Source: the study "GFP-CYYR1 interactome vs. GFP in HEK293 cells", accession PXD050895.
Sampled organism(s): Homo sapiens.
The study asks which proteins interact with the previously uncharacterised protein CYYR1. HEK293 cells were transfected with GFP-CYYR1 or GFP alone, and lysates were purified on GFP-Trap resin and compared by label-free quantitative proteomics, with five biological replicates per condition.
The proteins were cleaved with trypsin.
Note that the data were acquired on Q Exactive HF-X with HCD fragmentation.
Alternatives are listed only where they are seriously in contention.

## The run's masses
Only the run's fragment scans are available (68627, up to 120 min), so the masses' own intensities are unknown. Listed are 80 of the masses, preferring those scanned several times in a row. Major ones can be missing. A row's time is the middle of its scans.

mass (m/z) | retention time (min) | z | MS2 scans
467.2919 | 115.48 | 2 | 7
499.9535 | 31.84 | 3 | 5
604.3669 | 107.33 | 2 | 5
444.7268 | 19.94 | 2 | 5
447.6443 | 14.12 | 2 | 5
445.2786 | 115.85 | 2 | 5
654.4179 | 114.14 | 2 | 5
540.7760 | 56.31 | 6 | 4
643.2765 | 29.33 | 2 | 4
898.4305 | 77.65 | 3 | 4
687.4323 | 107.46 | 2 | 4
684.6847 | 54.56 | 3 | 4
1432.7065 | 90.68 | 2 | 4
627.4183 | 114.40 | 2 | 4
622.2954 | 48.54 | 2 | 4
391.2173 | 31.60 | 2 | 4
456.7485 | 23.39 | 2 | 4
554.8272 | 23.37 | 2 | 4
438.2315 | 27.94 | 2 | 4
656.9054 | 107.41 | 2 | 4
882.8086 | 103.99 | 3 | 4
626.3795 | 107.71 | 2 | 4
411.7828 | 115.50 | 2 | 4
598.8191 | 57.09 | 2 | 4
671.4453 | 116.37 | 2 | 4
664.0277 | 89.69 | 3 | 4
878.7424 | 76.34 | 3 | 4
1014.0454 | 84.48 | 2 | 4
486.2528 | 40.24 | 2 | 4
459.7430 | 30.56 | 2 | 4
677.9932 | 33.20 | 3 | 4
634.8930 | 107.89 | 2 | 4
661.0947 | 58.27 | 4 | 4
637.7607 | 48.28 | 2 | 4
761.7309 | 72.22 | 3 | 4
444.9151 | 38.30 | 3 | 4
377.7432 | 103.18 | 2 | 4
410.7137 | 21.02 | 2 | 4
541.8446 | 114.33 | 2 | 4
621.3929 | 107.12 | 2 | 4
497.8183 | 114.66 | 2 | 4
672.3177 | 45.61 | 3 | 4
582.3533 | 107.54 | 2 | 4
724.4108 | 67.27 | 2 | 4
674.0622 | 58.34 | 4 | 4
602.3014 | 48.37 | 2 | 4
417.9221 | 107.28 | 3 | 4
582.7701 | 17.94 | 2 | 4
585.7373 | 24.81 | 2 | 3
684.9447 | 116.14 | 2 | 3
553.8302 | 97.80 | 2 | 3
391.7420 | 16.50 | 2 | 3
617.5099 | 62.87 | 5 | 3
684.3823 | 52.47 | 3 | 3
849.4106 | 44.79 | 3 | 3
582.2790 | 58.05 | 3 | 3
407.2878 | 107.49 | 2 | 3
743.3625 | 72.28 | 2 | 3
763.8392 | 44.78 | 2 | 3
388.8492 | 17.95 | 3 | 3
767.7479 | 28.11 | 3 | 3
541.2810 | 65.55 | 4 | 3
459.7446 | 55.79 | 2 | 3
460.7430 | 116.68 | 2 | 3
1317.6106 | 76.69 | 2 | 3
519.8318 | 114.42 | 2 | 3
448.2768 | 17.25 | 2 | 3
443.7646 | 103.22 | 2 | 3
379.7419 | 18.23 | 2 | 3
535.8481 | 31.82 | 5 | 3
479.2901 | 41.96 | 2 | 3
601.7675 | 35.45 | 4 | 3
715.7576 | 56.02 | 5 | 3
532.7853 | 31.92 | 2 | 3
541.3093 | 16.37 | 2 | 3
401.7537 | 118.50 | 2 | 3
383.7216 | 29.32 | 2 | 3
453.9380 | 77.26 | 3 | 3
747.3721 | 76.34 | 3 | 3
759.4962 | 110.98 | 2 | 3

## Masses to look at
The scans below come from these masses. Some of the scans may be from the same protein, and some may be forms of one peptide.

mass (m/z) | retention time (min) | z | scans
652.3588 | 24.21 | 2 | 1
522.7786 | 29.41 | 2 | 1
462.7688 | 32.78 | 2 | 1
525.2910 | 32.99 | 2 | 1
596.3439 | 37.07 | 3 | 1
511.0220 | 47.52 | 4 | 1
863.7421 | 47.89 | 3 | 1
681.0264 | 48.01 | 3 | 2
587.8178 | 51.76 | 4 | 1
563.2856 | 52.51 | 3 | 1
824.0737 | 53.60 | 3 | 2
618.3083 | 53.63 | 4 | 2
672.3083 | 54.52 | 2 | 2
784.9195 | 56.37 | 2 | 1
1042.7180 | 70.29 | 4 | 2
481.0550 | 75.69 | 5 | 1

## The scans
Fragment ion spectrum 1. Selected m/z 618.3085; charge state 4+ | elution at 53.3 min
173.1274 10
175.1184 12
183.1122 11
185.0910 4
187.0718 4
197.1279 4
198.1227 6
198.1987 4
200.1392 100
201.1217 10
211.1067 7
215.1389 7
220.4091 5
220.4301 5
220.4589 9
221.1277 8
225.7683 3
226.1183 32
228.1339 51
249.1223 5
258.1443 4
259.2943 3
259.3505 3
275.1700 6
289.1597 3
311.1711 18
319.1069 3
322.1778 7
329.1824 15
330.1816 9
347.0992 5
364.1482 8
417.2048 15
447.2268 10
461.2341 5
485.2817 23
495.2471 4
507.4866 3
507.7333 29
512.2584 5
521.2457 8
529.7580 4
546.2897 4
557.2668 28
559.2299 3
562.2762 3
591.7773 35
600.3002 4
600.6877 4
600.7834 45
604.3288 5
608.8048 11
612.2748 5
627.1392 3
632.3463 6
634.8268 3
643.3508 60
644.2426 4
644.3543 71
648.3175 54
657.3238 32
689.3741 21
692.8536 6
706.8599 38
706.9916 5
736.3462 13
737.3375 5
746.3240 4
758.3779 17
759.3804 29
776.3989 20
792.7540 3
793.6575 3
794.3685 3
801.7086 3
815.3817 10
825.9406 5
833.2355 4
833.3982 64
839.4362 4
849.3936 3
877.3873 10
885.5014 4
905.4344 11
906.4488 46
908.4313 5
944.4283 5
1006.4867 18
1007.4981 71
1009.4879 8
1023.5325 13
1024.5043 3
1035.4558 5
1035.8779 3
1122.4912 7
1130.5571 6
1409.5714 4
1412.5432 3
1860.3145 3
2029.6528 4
Interpreted peaks:
275.1700	y2 +QK
461.2341	y4 +GE
562.2762	y5 +T
736.3462	y7 +SS
833.3982	y8 +P
417.2048	y8++
529.7580	y10++ +PQ
877.3873	b7
507.7333	b8++ +H
557.2668	b9++ +V
600.7834	b10++ +S
657.3238	b11++ +L
706.8599	b12++ +V
258.1443	y2-NH3
815.3817	y8-H2O
944.4283	y9-NH3
521.2457	y10-NH3++
591.7773	b10-H2O++
648.3175	b11-H2O++
Rank 1: RENFCNIHVSLVPQPSSTGEQK, probability 99%

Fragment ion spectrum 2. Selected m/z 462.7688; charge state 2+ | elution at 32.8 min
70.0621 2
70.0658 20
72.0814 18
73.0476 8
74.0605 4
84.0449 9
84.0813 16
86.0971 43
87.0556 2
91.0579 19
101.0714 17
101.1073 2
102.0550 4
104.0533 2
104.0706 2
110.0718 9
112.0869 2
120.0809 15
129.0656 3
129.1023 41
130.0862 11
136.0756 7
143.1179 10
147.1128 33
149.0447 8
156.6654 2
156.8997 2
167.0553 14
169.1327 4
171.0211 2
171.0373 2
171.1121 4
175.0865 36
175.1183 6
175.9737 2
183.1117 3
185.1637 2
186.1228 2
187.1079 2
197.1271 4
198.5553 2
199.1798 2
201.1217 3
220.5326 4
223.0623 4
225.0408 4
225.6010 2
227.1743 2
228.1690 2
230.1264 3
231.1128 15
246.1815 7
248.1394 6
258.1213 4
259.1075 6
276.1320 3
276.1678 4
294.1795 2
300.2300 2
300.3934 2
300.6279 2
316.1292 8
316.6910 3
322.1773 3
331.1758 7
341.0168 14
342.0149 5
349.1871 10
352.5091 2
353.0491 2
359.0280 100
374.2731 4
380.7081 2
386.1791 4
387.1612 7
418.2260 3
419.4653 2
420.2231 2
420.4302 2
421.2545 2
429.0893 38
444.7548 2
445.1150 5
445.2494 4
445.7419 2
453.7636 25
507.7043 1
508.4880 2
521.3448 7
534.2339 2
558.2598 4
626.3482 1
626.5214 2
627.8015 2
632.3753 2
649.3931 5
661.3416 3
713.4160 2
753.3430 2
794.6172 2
Interpreted peaks:
147.1128	y1 +K
246.1815	y2 +V
374.2731	y3 +K
521.3448	y4 +F
649.3931	y5 +Q
276.1320	b2 +QF
129.1023	y1-H2O
130.0862	y1-NH3
228.1690	y2-H2O
632.3753	y5-NH3
316.6910	y5-NH3++
258.1213	b2-H2O
259.1075	b2-NH3
386.1791	b3-H2O
387.1612	b3-NH3
534.2339	b4-NH3
661.3416	b5-H2O
331.1758	b5-H2O++
380.7081	b6-H2O++
101.0714	a1
248.1394	a2
453.7636	precursor-H2O++
72.0814	V immonium
84.0449	Q-NH3 immonium
84.0813	K-NH3 immonium
101.1073	K immonium
120.0809	F immonium
Rank 1: QFQFKVK, probability 98%

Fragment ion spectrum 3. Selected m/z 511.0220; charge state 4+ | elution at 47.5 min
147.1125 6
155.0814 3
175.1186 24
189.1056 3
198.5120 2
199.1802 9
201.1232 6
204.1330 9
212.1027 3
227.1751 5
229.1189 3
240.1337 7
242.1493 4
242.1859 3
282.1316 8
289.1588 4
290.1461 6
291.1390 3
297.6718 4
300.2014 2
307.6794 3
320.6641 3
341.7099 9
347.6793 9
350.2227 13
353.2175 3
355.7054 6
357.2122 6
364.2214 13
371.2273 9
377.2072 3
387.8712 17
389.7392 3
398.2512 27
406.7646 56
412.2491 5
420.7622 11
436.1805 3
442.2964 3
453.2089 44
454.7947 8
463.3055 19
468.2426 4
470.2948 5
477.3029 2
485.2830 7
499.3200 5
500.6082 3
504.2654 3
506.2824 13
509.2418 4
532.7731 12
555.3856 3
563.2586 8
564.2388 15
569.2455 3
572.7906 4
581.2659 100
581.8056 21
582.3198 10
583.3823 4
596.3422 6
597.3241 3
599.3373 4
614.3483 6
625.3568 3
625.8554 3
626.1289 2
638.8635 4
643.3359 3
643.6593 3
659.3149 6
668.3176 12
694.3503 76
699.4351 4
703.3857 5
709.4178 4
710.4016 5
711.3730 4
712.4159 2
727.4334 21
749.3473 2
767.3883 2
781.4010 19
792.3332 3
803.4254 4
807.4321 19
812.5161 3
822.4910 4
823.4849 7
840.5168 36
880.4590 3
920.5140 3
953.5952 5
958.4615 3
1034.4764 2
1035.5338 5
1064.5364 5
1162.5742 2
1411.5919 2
Interpreted peaks:
147.1125	y1 +K
204.1330	y2 +G
803.4254	y8
504.2654	y10++ +GF
1064.5364	y11 +G
532.7731	y11++
387.8712	y12+++ +P
643.3359	y20+++
569.2455	b6
668.3176	b7 +V
781.4010	b8 +L
880.4590	b9 +V
572.7906	y12-NH3++
767.3883	b16-NH3++
189.1056	a2
Rank 1: LCSAHGVLVPGGFGVRGTEGK, probability 90%
Apparently also in the isolation window: KEIKDILIQYDR (3+, m/z 511.96): y1 175.1186, y2 290.1461, b3 371.2273, y3 453.2089, b4 499.3200, y4 581.2659, b5 614.3483, y5 694.3503, b6 727.4334, y6 807.4321, b7 840.5168, y7 920.5140, b8 953.5952

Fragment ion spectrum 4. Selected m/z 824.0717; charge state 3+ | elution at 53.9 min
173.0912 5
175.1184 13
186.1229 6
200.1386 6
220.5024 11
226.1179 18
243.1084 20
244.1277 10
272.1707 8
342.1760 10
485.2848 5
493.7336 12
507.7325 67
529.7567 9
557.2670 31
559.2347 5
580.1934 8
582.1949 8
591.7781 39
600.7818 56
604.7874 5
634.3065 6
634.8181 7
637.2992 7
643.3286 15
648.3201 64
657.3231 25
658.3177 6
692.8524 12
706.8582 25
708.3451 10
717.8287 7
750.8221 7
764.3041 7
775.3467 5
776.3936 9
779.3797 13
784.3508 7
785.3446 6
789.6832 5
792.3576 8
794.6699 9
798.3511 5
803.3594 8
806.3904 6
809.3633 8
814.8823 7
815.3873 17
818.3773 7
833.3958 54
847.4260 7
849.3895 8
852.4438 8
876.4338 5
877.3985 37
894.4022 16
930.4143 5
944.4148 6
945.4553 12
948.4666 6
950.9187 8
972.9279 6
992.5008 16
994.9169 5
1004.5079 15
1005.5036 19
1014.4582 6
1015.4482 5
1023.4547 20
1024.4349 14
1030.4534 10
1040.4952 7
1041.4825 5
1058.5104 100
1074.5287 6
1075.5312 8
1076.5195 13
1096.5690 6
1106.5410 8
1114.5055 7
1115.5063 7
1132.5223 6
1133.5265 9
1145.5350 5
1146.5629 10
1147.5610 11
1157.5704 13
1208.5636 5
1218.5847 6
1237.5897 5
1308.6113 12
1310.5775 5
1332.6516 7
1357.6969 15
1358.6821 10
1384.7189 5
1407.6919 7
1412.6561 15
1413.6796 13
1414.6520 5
Same neutral mass as scan 1, in a different charge state. Shared peaks include that scan's b7, b8++, b9++, b10++, b11++, b12++, y8 and y10++.
Interpreted peaks:
833.3958	y8
1058.5104	y10 +PQ
529.7567	y10++
1157.5704	y11 +V
1357.6969	y13 +SL
877.3985	b7
1014.4582	b8 +H
507.7325	b8++
557.2670	b9++ +V
600.7818	b10++ +S
657.3231	b11++ +L
706.8582	b12++ +V
1005.5036	b18++
815.3873	y8-H2O
1040.4952	y10-H2O
1041.4825	y10-NH3
591.7781	b10-H2O++
648.3201	b11-H2O++
226.1179	internal PQ
559.2347	internal PSSTGE
Rank 1: RENFCNIHVSLVPQPSSTGEQK, probability 90%

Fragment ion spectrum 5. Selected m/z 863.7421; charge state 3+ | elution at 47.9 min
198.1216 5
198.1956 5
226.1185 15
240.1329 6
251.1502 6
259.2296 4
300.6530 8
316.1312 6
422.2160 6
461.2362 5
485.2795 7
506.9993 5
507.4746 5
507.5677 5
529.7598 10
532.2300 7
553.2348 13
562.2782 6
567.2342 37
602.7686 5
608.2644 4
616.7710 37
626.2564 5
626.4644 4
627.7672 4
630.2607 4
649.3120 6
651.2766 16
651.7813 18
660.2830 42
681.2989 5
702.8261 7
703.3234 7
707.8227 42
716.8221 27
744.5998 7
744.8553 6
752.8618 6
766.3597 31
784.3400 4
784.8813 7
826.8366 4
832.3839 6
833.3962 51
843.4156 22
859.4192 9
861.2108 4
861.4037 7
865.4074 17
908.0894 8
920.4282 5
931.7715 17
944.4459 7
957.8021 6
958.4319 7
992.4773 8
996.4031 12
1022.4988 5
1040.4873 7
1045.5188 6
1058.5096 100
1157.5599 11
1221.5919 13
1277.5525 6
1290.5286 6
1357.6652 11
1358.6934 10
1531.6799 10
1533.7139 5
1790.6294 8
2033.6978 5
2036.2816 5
Interpreted peaks:
461.2362	y4
562.2782	y5 +T
649.3120	y6 +S
833.3962	y8 +PS
1058.5096	y10 +PQ
529.7598	y10++
1157.5599	y11 +V
996.4031	b7
567.2342	b8++ +H
616.7710	b9++ +V
660.2830	b10++ +S
716.8221	b11++ +L
766.3597	b12++ +V
944.4459	y9-NH3
1040.4873	y10-H2O
608.2644	b9-NH3++
651.2766	b10-H2O++
651.7813	b10-NH3++
707.8227	b11-H2O++
198.1216	internal PQ-CO
226.1185	internal PQ
251.1502	internal IH
Rank 1: RENFC[+119.0041]NIHVSLVPQPSSTGEQK, probability 35%

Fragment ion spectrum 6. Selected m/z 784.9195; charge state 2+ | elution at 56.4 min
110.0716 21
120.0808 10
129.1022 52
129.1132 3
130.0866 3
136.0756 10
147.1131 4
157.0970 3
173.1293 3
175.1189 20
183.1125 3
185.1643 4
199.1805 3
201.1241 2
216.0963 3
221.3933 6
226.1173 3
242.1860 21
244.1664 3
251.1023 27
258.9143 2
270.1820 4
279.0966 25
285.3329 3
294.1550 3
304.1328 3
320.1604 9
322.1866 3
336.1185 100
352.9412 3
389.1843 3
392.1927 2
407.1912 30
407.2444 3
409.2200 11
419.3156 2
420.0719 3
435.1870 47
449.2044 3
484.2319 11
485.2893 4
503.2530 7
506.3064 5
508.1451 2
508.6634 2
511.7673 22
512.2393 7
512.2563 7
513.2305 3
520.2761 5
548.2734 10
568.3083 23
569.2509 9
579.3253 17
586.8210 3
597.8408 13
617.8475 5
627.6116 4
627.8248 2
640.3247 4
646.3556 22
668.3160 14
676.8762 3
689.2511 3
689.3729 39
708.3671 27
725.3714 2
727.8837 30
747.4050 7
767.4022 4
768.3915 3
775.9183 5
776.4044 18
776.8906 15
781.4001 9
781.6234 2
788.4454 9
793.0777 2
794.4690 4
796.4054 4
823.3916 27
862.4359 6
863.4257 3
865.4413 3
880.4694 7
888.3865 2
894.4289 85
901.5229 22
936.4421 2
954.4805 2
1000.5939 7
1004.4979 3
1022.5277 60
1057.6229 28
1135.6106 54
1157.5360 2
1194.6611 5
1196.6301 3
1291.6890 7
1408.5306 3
Compared with scan 3, the neutral mass is about 472.23 Da lighter. Shared peaks include that scan's b6, b7, b8 and b9.
Interpreted peaks:
175.1189	y1 +R
689.3729	y7
788.4454	y8 +V
901.5229	y9 +L
1000.5939	y10 +V
1057.6229	y11 +G
1194.6611	y12 +H
597.8408	y12++
676.8762	y14++ +SA
304.1328	b3 +LCS
569.2509	b6 +AHG
668.3160	b7 +V
781.4001	b8 +L
880.4694	b9 +V
640.3247	a7
775.9183	precursor-H2O++
776.4044	precursor-NH3++
270.1820	internal GVL
294.1550	internal HGV
110.0716	H immonium
120.0808	F immonium
129.1132	R immonium
Rank 1: LCSAHGVLVPGGFGVR, probability 99%

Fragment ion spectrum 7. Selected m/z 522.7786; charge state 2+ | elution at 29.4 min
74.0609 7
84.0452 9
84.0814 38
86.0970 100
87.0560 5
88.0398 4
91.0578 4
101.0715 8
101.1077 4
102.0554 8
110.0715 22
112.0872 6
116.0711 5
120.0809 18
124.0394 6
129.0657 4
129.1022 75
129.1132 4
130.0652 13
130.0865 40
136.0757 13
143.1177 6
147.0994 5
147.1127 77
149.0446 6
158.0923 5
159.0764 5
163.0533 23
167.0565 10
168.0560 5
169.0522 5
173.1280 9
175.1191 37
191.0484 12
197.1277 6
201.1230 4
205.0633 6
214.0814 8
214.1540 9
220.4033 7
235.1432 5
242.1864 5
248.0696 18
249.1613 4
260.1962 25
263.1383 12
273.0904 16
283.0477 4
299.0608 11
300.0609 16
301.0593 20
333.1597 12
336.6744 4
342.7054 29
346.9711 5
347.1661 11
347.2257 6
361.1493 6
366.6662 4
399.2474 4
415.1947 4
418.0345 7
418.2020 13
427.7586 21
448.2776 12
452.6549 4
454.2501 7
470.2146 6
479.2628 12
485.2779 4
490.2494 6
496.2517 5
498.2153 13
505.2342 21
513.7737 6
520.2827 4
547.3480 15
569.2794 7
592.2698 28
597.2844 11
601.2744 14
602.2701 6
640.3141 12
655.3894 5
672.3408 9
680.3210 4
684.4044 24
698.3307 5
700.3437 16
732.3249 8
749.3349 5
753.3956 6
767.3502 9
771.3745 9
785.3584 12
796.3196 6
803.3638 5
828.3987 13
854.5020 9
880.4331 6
Interpreted peaks:
147.1127	y1 +K
260.1962	y2 +I
347.2257	y3 +S
448.2776	y4 +T
547.3480	y5 +V
684.4044	y6 +H
342.7054	y6++
399.2474	y7++ +L
854.5020	y8 +G
427.7586	y8++
479.2628	y9++ +C
191.0484	b2 +SC
248.0696	b3 +G
361.1493	b4 +L
498.2153	b5 +H
597.2844	b6 +V
698.3307	b7 +T
785.3584	b8 +S
129.1022	y1-H2O
130.0865	y1-NH3
242.1864	y2-H2O
680.3210	b7-H2O
767.3502	b8-H2O
880.4331	b9-H2O
163.0533	a2
333.1597	a4
470.2146	a5
513.7737	precursor-H2O++
173.1280	internal VT-CO
201.1230	internal VT
74.0609	T immonium
84.0814	K-NH3 immonium
86.0970	L/I immonium
101.1077	K immonium
110.0715	H immonium
Rank 1: SCGLHVTSIK, probability 99%

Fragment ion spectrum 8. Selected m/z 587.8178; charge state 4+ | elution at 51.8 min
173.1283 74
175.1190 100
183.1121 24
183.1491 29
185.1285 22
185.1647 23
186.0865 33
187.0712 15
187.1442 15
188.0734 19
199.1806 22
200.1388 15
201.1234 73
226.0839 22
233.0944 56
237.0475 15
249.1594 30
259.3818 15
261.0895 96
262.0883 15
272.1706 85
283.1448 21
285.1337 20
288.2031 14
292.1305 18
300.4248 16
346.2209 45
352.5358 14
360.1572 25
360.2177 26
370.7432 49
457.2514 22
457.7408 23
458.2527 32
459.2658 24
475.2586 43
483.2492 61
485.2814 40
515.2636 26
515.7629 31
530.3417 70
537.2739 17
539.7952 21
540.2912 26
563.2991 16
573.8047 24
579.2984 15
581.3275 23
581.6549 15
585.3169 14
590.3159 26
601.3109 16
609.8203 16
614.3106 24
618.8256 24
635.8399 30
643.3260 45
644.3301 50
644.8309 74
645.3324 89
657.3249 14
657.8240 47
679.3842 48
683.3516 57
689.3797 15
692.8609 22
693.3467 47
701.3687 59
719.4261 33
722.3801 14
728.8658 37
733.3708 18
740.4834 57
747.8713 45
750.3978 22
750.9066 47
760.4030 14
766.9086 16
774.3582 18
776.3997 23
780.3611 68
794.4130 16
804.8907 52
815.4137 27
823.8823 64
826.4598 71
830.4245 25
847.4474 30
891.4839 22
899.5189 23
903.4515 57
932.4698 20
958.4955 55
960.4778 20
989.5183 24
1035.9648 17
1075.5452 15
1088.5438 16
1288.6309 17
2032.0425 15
Interpreted peaks:
175.1190	y1 +R
288.2031	y2 +L
530.3417	y4 +NK
740.4834	y6 +PL
370.7432	y6++
585.3169	y10++
635.8399	y11++ +T
815.4137	y14++ +MDI
185.1285	b2 +AL
719.4261	b6
360.2177	b6++
483.2492	b8++ +MD
539.7952	b9++ +I
590.3159	b10++ +T
618.8256	b11++ +G
683.3516	b12++ +E
747.8713	b13++ +E
804.8907	b14++ +N
200.1388	y3-NH3++
609.8203	b11-H2O++
360.1572	internal MDI
Rank 1: ALLRQHMDITGEENPLNKLR, probability 99%

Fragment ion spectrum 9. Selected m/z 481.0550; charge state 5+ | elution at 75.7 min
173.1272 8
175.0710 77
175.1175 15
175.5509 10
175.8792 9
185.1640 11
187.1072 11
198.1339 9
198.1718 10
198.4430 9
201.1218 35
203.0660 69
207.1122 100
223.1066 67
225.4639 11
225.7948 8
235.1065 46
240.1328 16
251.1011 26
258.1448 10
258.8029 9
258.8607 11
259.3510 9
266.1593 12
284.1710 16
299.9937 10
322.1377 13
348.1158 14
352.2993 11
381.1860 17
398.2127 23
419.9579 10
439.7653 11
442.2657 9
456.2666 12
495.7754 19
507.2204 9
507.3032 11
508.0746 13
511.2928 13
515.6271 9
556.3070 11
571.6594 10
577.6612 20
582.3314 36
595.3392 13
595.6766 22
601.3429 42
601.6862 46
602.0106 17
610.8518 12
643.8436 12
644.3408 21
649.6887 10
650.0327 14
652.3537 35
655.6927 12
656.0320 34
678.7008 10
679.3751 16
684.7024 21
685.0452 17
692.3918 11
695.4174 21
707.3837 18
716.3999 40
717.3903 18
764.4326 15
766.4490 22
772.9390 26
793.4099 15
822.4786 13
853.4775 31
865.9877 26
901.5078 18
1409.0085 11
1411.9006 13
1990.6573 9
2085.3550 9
Interpreted peaks:
284.1710	y2 +HK
398.2127	y3 +N
511.2928	y4 +I
582.3314	y5 +A
695.4174	y6 +L
766.4490	y7 +A
853.4775	y8 +S
495.7754	y9++ +H
652.3537	y12++ +ALE
716.3999	y13++ +K
772.9390	y14++ +I
515.6271	y14+++
822.4786	y15++ +V
865.9877	y16++ +S
577.6612	y16+++
901.5078	y17++ +A
601.3429	y17+++
655.6927	y18+++ +Y
684.7024	y19+++ +S
235.1065	b2 +FS
266.1593	y2-H2O
381.1860	y3-NH3
643.8436	y12-NH3++
707.3837	y13-H2O++
764.4326	y14-NH3++
207.1122	a2
322.1377	a3
175.0710	internal SD-CO
187.1072	internal SV
203.0660	internal SD
223.1066	internal SY-CO
251.1011	internal SY
Rank 1: FSDSYASVIKALEHSALAINHK, probability 99%

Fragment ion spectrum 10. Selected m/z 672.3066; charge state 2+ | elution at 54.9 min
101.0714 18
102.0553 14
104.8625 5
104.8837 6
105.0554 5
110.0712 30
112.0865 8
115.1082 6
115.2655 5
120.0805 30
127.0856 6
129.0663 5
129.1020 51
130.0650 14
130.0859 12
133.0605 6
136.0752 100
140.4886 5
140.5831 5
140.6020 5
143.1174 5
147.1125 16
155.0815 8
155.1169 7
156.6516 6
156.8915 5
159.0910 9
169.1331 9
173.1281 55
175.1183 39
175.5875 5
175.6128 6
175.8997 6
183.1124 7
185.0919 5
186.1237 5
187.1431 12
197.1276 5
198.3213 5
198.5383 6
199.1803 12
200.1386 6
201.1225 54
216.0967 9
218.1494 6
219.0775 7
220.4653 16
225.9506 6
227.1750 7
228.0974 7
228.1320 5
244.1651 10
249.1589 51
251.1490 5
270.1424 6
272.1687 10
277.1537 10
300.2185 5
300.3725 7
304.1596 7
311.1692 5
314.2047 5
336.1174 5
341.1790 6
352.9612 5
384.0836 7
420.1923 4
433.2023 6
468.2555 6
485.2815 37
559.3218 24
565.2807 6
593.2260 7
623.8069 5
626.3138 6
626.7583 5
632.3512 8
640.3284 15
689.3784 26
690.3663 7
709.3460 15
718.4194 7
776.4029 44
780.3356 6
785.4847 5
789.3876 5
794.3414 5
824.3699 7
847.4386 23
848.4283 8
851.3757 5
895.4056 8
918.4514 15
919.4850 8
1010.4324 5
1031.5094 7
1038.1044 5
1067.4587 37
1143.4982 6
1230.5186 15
Interpreted peaks:
175.1183	y1 +R
304.1596	y2 +E
433.2023	y3 +E
709.3460	y5 +YL
824.3699	y6 +D
895.4056	y7 +A
1010.4324	y8 +D
1067.4587	y9 +G
1230.5186	y10 +Y
277.1537	b2 +LY
249.1589	a2
336.1174	internal YGD
102.0553	E immonium
112.0865	R-NH3 immonium
136.0752	Y immonium
Rank 1: LYGDADYLEER, probability 99%

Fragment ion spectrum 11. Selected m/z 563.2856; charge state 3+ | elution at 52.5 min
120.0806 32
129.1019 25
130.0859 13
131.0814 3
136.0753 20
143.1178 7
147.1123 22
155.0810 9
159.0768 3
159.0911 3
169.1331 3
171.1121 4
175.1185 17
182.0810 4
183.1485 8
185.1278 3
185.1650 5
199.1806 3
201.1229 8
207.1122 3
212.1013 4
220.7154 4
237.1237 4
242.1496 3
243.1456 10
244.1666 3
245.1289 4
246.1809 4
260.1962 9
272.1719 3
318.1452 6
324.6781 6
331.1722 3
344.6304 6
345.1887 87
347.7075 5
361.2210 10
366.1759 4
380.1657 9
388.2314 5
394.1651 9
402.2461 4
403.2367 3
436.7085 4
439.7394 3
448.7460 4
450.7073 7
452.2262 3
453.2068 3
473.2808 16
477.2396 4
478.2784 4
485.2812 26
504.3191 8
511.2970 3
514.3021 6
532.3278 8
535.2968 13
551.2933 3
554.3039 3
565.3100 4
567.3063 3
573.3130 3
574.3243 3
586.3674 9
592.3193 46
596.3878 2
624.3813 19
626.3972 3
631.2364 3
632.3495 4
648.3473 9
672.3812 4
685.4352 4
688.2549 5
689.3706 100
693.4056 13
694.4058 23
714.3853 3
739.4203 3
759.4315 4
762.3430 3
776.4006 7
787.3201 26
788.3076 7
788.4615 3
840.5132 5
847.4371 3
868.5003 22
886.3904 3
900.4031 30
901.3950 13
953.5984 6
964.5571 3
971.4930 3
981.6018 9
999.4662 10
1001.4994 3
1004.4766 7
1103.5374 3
Compared with scan 6, the neutral mass is about 119.01 Da heavier. Recurring here: that scan's y1 and y7. Shifted by that mass: scan 6's b6 to 688.2549, b7 to 787.3201, b8 to 900.4031, b9 to 999.4662.
Interpreted peaks:
175.1185	y1 +R
478.2784	y4 +FGV
535.2968	y5 +G
592.3193	y6 +G
689.3706	y7 +P
345.1887	y7++
631.2364	b5
688.2549	b6 +G
344.6304	b6++
787.3201	b7 +V
394.1651	b7++
900.4031	b8 +L
450.7073	b8++
999.4662	b9 +V
131.0814	internal SA-CO
155.0810	internal PG
159.0768	internal SA
212.1013	internal PGG
120.0806	F immonium
Rank 1: LC[+119.0041]SAHGVLVPGGFGVR, probability 85%

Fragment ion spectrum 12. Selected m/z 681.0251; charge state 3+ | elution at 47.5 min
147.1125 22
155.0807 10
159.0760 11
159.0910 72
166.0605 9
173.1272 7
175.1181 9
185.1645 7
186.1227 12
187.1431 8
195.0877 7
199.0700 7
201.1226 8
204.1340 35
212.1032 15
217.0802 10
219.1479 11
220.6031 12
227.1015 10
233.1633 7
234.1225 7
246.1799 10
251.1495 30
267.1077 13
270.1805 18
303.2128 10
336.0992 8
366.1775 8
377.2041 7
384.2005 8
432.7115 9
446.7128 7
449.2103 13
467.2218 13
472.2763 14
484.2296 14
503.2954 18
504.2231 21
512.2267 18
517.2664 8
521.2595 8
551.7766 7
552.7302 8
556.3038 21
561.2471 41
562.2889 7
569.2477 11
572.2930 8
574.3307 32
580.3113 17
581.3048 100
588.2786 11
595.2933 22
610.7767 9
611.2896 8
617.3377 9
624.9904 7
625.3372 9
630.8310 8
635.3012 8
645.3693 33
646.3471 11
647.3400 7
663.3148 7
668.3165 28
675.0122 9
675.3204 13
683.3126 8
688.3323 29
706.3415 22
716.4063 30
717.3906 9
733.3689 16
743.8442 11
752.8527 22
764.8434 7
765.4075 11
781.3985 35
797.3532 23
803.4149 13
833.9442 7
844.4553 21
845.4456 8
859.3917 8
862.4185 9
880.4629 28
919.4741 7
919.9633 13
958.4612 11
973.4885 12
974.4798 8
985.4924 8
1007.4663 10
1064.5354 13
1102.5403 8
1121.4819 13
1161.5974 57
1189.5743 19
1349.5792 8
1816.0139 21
Same neutral mass as scan 3, in a different charge state and at about the same time. The peaks in common include that scan's b6, b7, b8, b9, y1, y2 and y11.
Interpreted peaks:
147.1125	y1 +K
204.1340	y2 +G
647.3400	y6
1064.5354	y11
1161.5974	y12 +P
581.3048	y12++
630.8310	y13++ +V
833.9442	y17++
512.2267	b5
569.2477	b6 +G
668.3165	b7 +V
781.3985	b8 +L
880.4629	b9 +V
919.4741	b19++
186.1227	y2-H2O
572.2930	y12-H2O++
484.2296	a5
675.0122	precursor-H2O+++
212.1032	internal PGG
270.1805	internal GVL
Rank 1: LCSAHGVLVPGGFGVRGTEGK, probability 98%
Apparently also in the isolation window: VFHHNAWDNVEWSEEQAAAAERK (4+, m/z 681.82): y2 303.2128, b3 384.2005, y4 503.2954, b4 521.2595, y5 574.3307, b5 635.3012, y6 645.3693, b6 706.3415, y7 716.4063, y8 844.4553, y10 1102.5403, b9 1121.4819, y11 1189.5743

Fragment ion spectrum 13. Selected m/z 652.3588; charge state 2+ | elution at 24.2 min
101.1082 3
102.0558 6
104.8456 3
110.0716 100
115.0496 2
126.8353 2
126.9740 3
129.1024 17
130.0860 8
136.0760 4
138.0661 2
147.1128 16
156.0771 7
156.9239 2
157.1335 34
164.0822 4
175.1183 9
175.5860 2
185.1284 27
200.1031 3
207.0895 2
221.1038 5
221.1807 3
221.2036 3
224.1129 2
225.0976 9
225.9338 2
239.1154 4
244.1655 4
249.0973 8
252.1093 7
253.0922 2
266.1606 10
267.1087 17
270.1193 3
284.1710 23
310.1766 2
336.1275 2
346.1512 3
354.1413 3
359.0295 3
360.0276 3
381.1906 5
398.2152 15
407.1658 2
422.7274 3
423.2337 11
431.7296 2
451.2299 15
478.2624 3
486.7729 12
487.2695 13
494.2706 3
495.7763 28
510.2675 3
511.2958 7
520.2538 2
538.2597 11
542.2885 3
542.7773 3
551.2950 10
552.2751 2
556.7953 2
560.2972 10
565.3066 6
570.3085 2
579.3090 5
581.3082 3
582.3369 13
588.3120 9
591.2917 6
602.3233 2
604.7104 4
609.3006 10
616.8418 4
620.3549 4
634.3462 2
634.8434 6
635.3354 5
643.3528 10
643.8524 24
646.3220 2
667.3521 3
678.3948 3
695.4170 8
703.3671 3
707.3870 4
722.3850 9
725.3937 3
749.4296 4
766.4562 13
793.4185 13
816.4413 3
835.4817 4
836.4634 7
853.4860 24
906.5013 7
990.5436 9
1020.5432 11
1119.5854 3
Compared with scan 9, this peptide measures about 1097.54 Da lighter. The peaks in common include scan 9's y2, y3, y4, y5, y6, y7, y8 and y9++.
Interpreted peaks:
147.1128	y1 +K
284.1710	y2 +H
398.2152	y3 +N
511.2958	y4 +I
582.3369	y5 +A
695.4170	y6 +L
766.4562	y7 +A
853.4860	y8 +S
990.5436	y9 +H
495.7763	y9++
1119.5854	y10 +E
560.2972	y10++
616.8418	y11++ +L
185.1284	b2 +AL
451.2299	b4 +EH
538.2597	b5 +S
609.3006	b6 +A
722.3850	b7 +L
793.4185	b8 +A
906.5013	b9 +I
1020.5432	b10 +N
579.3090	b11++ +H
129.1024	y1-H2O
130.0860	y1-NH3
266.1606	y2-H2O
381.1906	y3-NH3
494.2706	y4-NH3
565.3066	y5-NH3
678.3948	y6-NH3
749.4296	y7-NH3
835.4817	y8-H2O
836.4634	y8-NH3
486.7729	y9-H2O++
487.2695	y9-NH3++
551.2950	y10-H2O++
520.2538	b5-H2O
591.2917	b6-H2O
570.3085	b11-H2O++
157.1335	a2
423.2337	a4
510.2675	a5
643.3528	precursor-H2O++
643.8524	precursor-NH3++
224.1129	internal NH-CO
225.0976	internal HS
239.1154	internal EH-CO
249.0973	internal EH-H2O
252.1093	internal NH
267.1087	internal EH
336.1275	internal EHS-H2O
354.1413	internal EHS
101.1082	K immonium
102.0558	E immonium
110.0716	H immonium
Rank 1: ALEHSALAINHK, probability 99%

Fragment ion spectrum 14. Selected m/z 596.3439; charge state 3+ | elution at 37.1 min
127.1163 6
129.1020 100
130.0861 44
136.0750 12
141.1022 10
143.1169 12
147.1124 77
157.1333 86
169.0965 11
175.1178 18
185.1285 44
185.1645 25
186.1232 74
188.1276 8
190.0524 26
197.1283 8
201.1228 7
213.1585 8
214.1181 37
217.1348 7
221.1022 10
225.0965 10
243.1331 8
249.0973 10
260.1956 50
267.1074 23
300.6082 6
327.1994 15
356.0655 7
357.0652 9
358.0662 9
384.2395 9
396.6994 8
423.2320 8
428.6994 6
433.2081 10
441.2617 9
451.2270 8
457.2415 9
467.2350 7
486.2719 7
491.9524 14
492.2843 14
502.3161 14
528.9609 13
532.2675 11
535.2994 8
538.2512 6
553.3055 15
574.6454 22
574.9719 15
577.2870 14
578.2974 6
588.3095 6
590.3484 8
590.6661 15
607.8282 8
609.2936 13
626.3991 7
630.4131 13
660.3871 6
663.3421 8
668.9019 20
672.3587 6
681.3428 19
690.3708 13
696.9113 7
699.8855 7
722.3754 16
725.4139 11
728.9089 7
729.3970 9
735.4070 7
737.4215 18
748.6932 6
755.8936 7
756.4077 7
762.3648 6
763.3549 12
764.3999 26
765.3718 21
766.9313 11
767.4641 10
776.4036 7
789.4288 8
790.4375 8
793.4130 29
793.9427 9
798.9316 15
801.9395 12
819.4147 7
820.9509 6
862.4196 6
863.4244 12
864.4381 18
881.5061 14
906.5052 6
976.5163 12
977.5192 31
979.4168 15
Compared with scan 13, the neutral mass is about 483.31 Da heavier. Shared peaks include scan 13's b2, b4, b5, b6, b7, b8, b9 and y1. Shifted by that mass, divided by the ion's charge: that scan's b11++ to 820.9509 (b15++ here), y2 to 767.4641 (y6 here), y3 to 881.5061 (y7 here), y9++ to 737.4215 (y13++ here), y10++ to 801.9395 (y14++ here).
Interpreted peaks:
147.1124	y1 +K
260.1956	y2 +I
502.3161	y4 +LE
630.4131	y5 +K
767.4641	y6 +H
384.2395	y6++
881.5061	y7 +N
441.2617	y7++
668.9019	y12++
737.4215	y13++ +H
491.9524	y13+++
801.9395	y14++ +E
185.1285	b2 +AL
451.2270	b4 +EH
538.2512	b5 +S
609.2936	b6 +A
722.3754	b7 +L
793.4130	b8 +A
906.5052	b9 +I
699.8855	b13++
764.3999	b14++ +E
820.9509	b15++ +I
129.1020	y1-H2O
130.0861	y1-NH3
660.3871	y12-NH3++
728.9089	y13-NH3++
433.2081	b4-H2O
755.8936	b14-NH3++
157.1333	a2
423.2320	a4
590.3484	precursor-H2O+++
590.6661	precursor-NH3+++
492.2843	y13+++ isotope
Rank 1: ALEHSALAINHKLEIK, probability 99%

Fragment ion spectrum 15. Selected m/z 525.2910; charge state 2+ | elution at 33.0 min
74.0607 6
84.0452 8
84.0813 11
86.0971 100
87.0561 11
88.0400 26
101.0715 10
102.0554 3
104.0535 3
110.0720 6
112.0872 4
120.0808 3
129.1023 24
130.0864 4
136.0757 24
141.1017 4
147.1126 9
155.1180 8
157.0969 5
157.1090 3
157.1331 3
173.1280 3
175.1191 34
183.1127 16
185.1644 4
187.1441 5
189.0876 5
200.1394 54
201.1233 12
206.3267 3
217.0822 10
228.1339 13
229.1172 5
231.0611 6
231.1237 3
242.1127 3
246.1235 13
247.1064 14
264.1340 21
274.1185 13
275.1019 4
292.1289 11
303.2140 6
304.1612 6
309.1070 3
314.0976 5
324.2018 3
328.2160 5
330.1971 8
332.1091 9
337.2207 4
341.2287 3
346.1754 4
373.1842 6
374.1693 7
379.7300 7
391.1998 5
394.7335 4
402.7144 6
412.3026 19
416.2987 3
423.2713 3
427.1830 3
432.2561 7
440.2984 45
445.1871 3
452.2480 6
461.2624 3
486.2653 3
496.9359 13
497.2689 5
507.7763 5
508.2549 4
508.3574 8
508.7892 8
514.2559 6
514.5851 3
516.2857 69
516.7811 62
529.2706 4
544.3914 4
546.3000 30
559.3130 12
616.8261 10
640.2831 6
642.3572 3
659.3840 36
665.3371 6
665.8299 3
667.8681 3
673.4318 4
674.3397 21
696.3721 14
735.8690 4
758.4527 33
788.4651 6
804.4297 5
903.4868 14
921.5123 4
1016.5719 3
Interpreted peaks:
175.1191	y1 +R
304.1612	y2 +E
432.2561	y3 +K
546.3000	y4 +N
659.3840	y5 +I
330.1971	y5++
758.4527	y6 +V
379.7300	y6++
921.5123	y7 +Y
461.2624	y7++
292.1289	b2 +QY
391.1998	b3 +V
157.1090	y1-H2O
529.2706	y4-NH3
642.3572	y5-NH3
274.1185	b2-H2O
275.1019	b2-NH3
373.1842	b3-H2O
374.1693	b3-NH3
486.2653	b4-H2O
101.0715	a1
264.1340	a2
516.2857	precursor-H2O++
516.7811	precursor-NH3++
200.1394	internal IN-CO
228.1339	internal IN
84.0452	E-H2O immonium
84.0813	K-NH3 immonium
86.0971	L/I immonium
87.0561	N immonium
102.0554	E immonium
112.0872	R-NH3 immonium
136.0757	Y immonium
Rank 1: QYVINKER, probability 99%

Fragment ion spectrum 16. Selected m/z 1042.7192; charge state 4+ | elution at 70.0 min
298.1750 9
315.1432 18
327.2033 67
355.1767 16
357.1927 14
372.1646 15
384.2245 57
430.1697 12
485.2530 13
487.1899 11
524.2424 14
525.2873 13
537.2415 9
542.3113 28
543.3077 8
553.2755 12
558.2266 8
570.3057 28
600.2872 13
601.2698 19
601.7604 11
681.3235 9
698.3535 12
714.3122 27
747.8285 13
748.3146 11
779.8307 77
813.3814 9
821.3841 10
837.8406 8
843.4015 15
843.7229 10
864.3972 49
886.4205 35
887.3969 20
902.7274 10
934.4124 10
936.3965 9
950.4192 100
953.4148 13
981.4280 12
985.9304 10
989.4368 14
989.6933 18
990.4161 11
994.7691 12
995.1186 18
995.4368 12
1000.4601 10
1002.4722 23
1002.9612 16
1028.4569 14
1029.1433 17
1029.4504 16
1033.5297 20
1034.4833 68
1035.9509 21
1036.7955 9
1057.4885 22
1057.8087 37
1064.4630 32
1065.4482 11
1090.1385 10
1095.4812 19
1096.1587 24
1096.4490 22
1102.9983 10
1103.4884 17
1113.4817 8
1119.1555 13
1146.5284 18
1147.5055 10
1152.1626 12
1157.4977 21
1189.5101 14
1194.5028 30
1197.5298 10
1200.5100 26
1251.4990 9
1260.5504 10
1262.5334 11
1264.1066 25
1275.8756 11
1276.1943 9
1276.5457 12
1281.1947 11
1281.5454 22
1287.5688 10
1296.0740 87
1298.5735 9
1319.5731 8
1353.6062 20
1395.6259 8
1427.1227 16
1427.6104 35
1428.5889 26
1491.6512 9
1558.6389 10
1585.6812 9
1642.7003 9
Interpreted peaks:
537.2415	y5
950.4192	y9
1064.4630	y10 +N
601.2698	y11++ +H
1427.6104	y13 +PE
714.3122	y13++
1558.6389	y14 +M
779.8307	y14++
936.3965	y17++ +VVD
985.9304	y18++ +V
1034.4833	y19++ +P
1102.9983	y20++ +H
1146.5284	y21++ +S
1296.0740	y24++ +PTT
864.3972	y24+++
1353.6062	y25++ +D
902.7274	y25+++
1427.1227	y26++ +F
1491.6512	y27++ +E
994.7691	y27+++
1028.4569	y28+++ +T
1585.6812	y29++ +S
1057.4885	y29+++
1642.7003	y30++ +N
1095.4812	y30+++
1119.1555	y31+++ +A
1157.4977	y32+++ +D
989.4368	y36++++
327.2033	b3 +NVL
384.2245	b4 +G
570.3057	b5 +W
698.3535	b6 +Q
813.3814	b7 +D
886.4205	y9-CH4SO
1000.4601	y10-CH4SO
747.8285	y14-CH4SO++
1002.4722	y19-CH4SO++
1287.5688	y24-NH3++
553.2755	b5-NH3
681.3235	b6-NH3
981.4280	b9-NH3
1298.5735	b12-NH3
315.1432	internal WQ
357.1927	internal LGW
372.1646	internal GWQ
430.1697	internal WQD
487.1899	internal GWQD
524.2424	internal PTTSH
989.6933	y36++++ isotope
Rank 1: NVLGWQDANSTEFDPTTSHPVVVDMPEHNPGQMGGTM[+15.9949]R, probability 90% or NVLGWQDANSTEFDPTTSHPVVVDMPEHNPGQM[+15.9949]GGTMR, probability 10%
Positional isomers that this scan does not fully resolve.

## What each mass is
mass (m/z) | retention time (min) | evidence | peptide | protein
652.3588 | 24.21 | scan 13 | ALEHSALAINHK | CTPS1 (or a close relative)
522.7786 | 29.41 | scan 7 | SCGLHVTSIK | CTPS1
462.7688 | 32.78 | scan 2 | QFQFKVK | CTPS1
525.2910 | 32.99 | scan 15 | QYVINKER | CTPS1
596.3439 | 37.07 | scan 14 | ALEHSALAINHKLEIK | CTPS1
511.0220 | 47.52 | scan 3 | LCSAHGVLVPGGFGVRGTEGK | CTPS1
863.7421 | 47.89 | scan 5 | RENFC[+119.0041]NIHVSLVPQPSSTGEQK (only a guess) | CTPS1, if the peptide is right
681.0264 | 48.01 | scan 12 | LCSAHGVLVPGGFGVRGTEGK | CTPS1
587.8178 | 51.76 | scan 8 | ALLRQHMDITGEENPLNKLR | RNPEP
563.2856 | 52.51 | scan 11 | LC[+119.0041]SAHGVLVPGGFGVR | CTPS1
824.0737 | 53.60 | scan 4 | RENFCNIHVSLVPQPSSTGEQK | CTPS1
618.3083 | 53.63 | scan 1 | RENFCNIHVSLVPQPSSTGEQK | CTPS1
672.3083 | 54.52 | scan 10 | LYGDADYLEER | CTPS1
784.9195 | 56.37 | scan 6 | LCSAHGVLVPGGFGVR | CTPS1
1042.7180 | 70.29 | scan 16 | NVLGWQDANSTEFDPTTSHPVVVDMPEHNPGQMGGTM[+15.9949]R (site uncertain) | CTPS1
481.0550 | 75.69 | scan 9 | FSDSYASVIKALEHSALAINHK | CTPS1

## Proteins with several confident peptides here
- Scans 1, 2, 3, 4, 6, 7, 9, 10, 11, 12, 13, 14, 15 and 16: 11 peptides of CTP synthase 1 (CTPS1, P17812). These scans cover residues 29-38, 95-102, 165-193, 310-335, 361-381, 412-449 and 467-477 of its 591 residues. 1 of the peptides could also come from a close relative. Scan 5 may belong here too.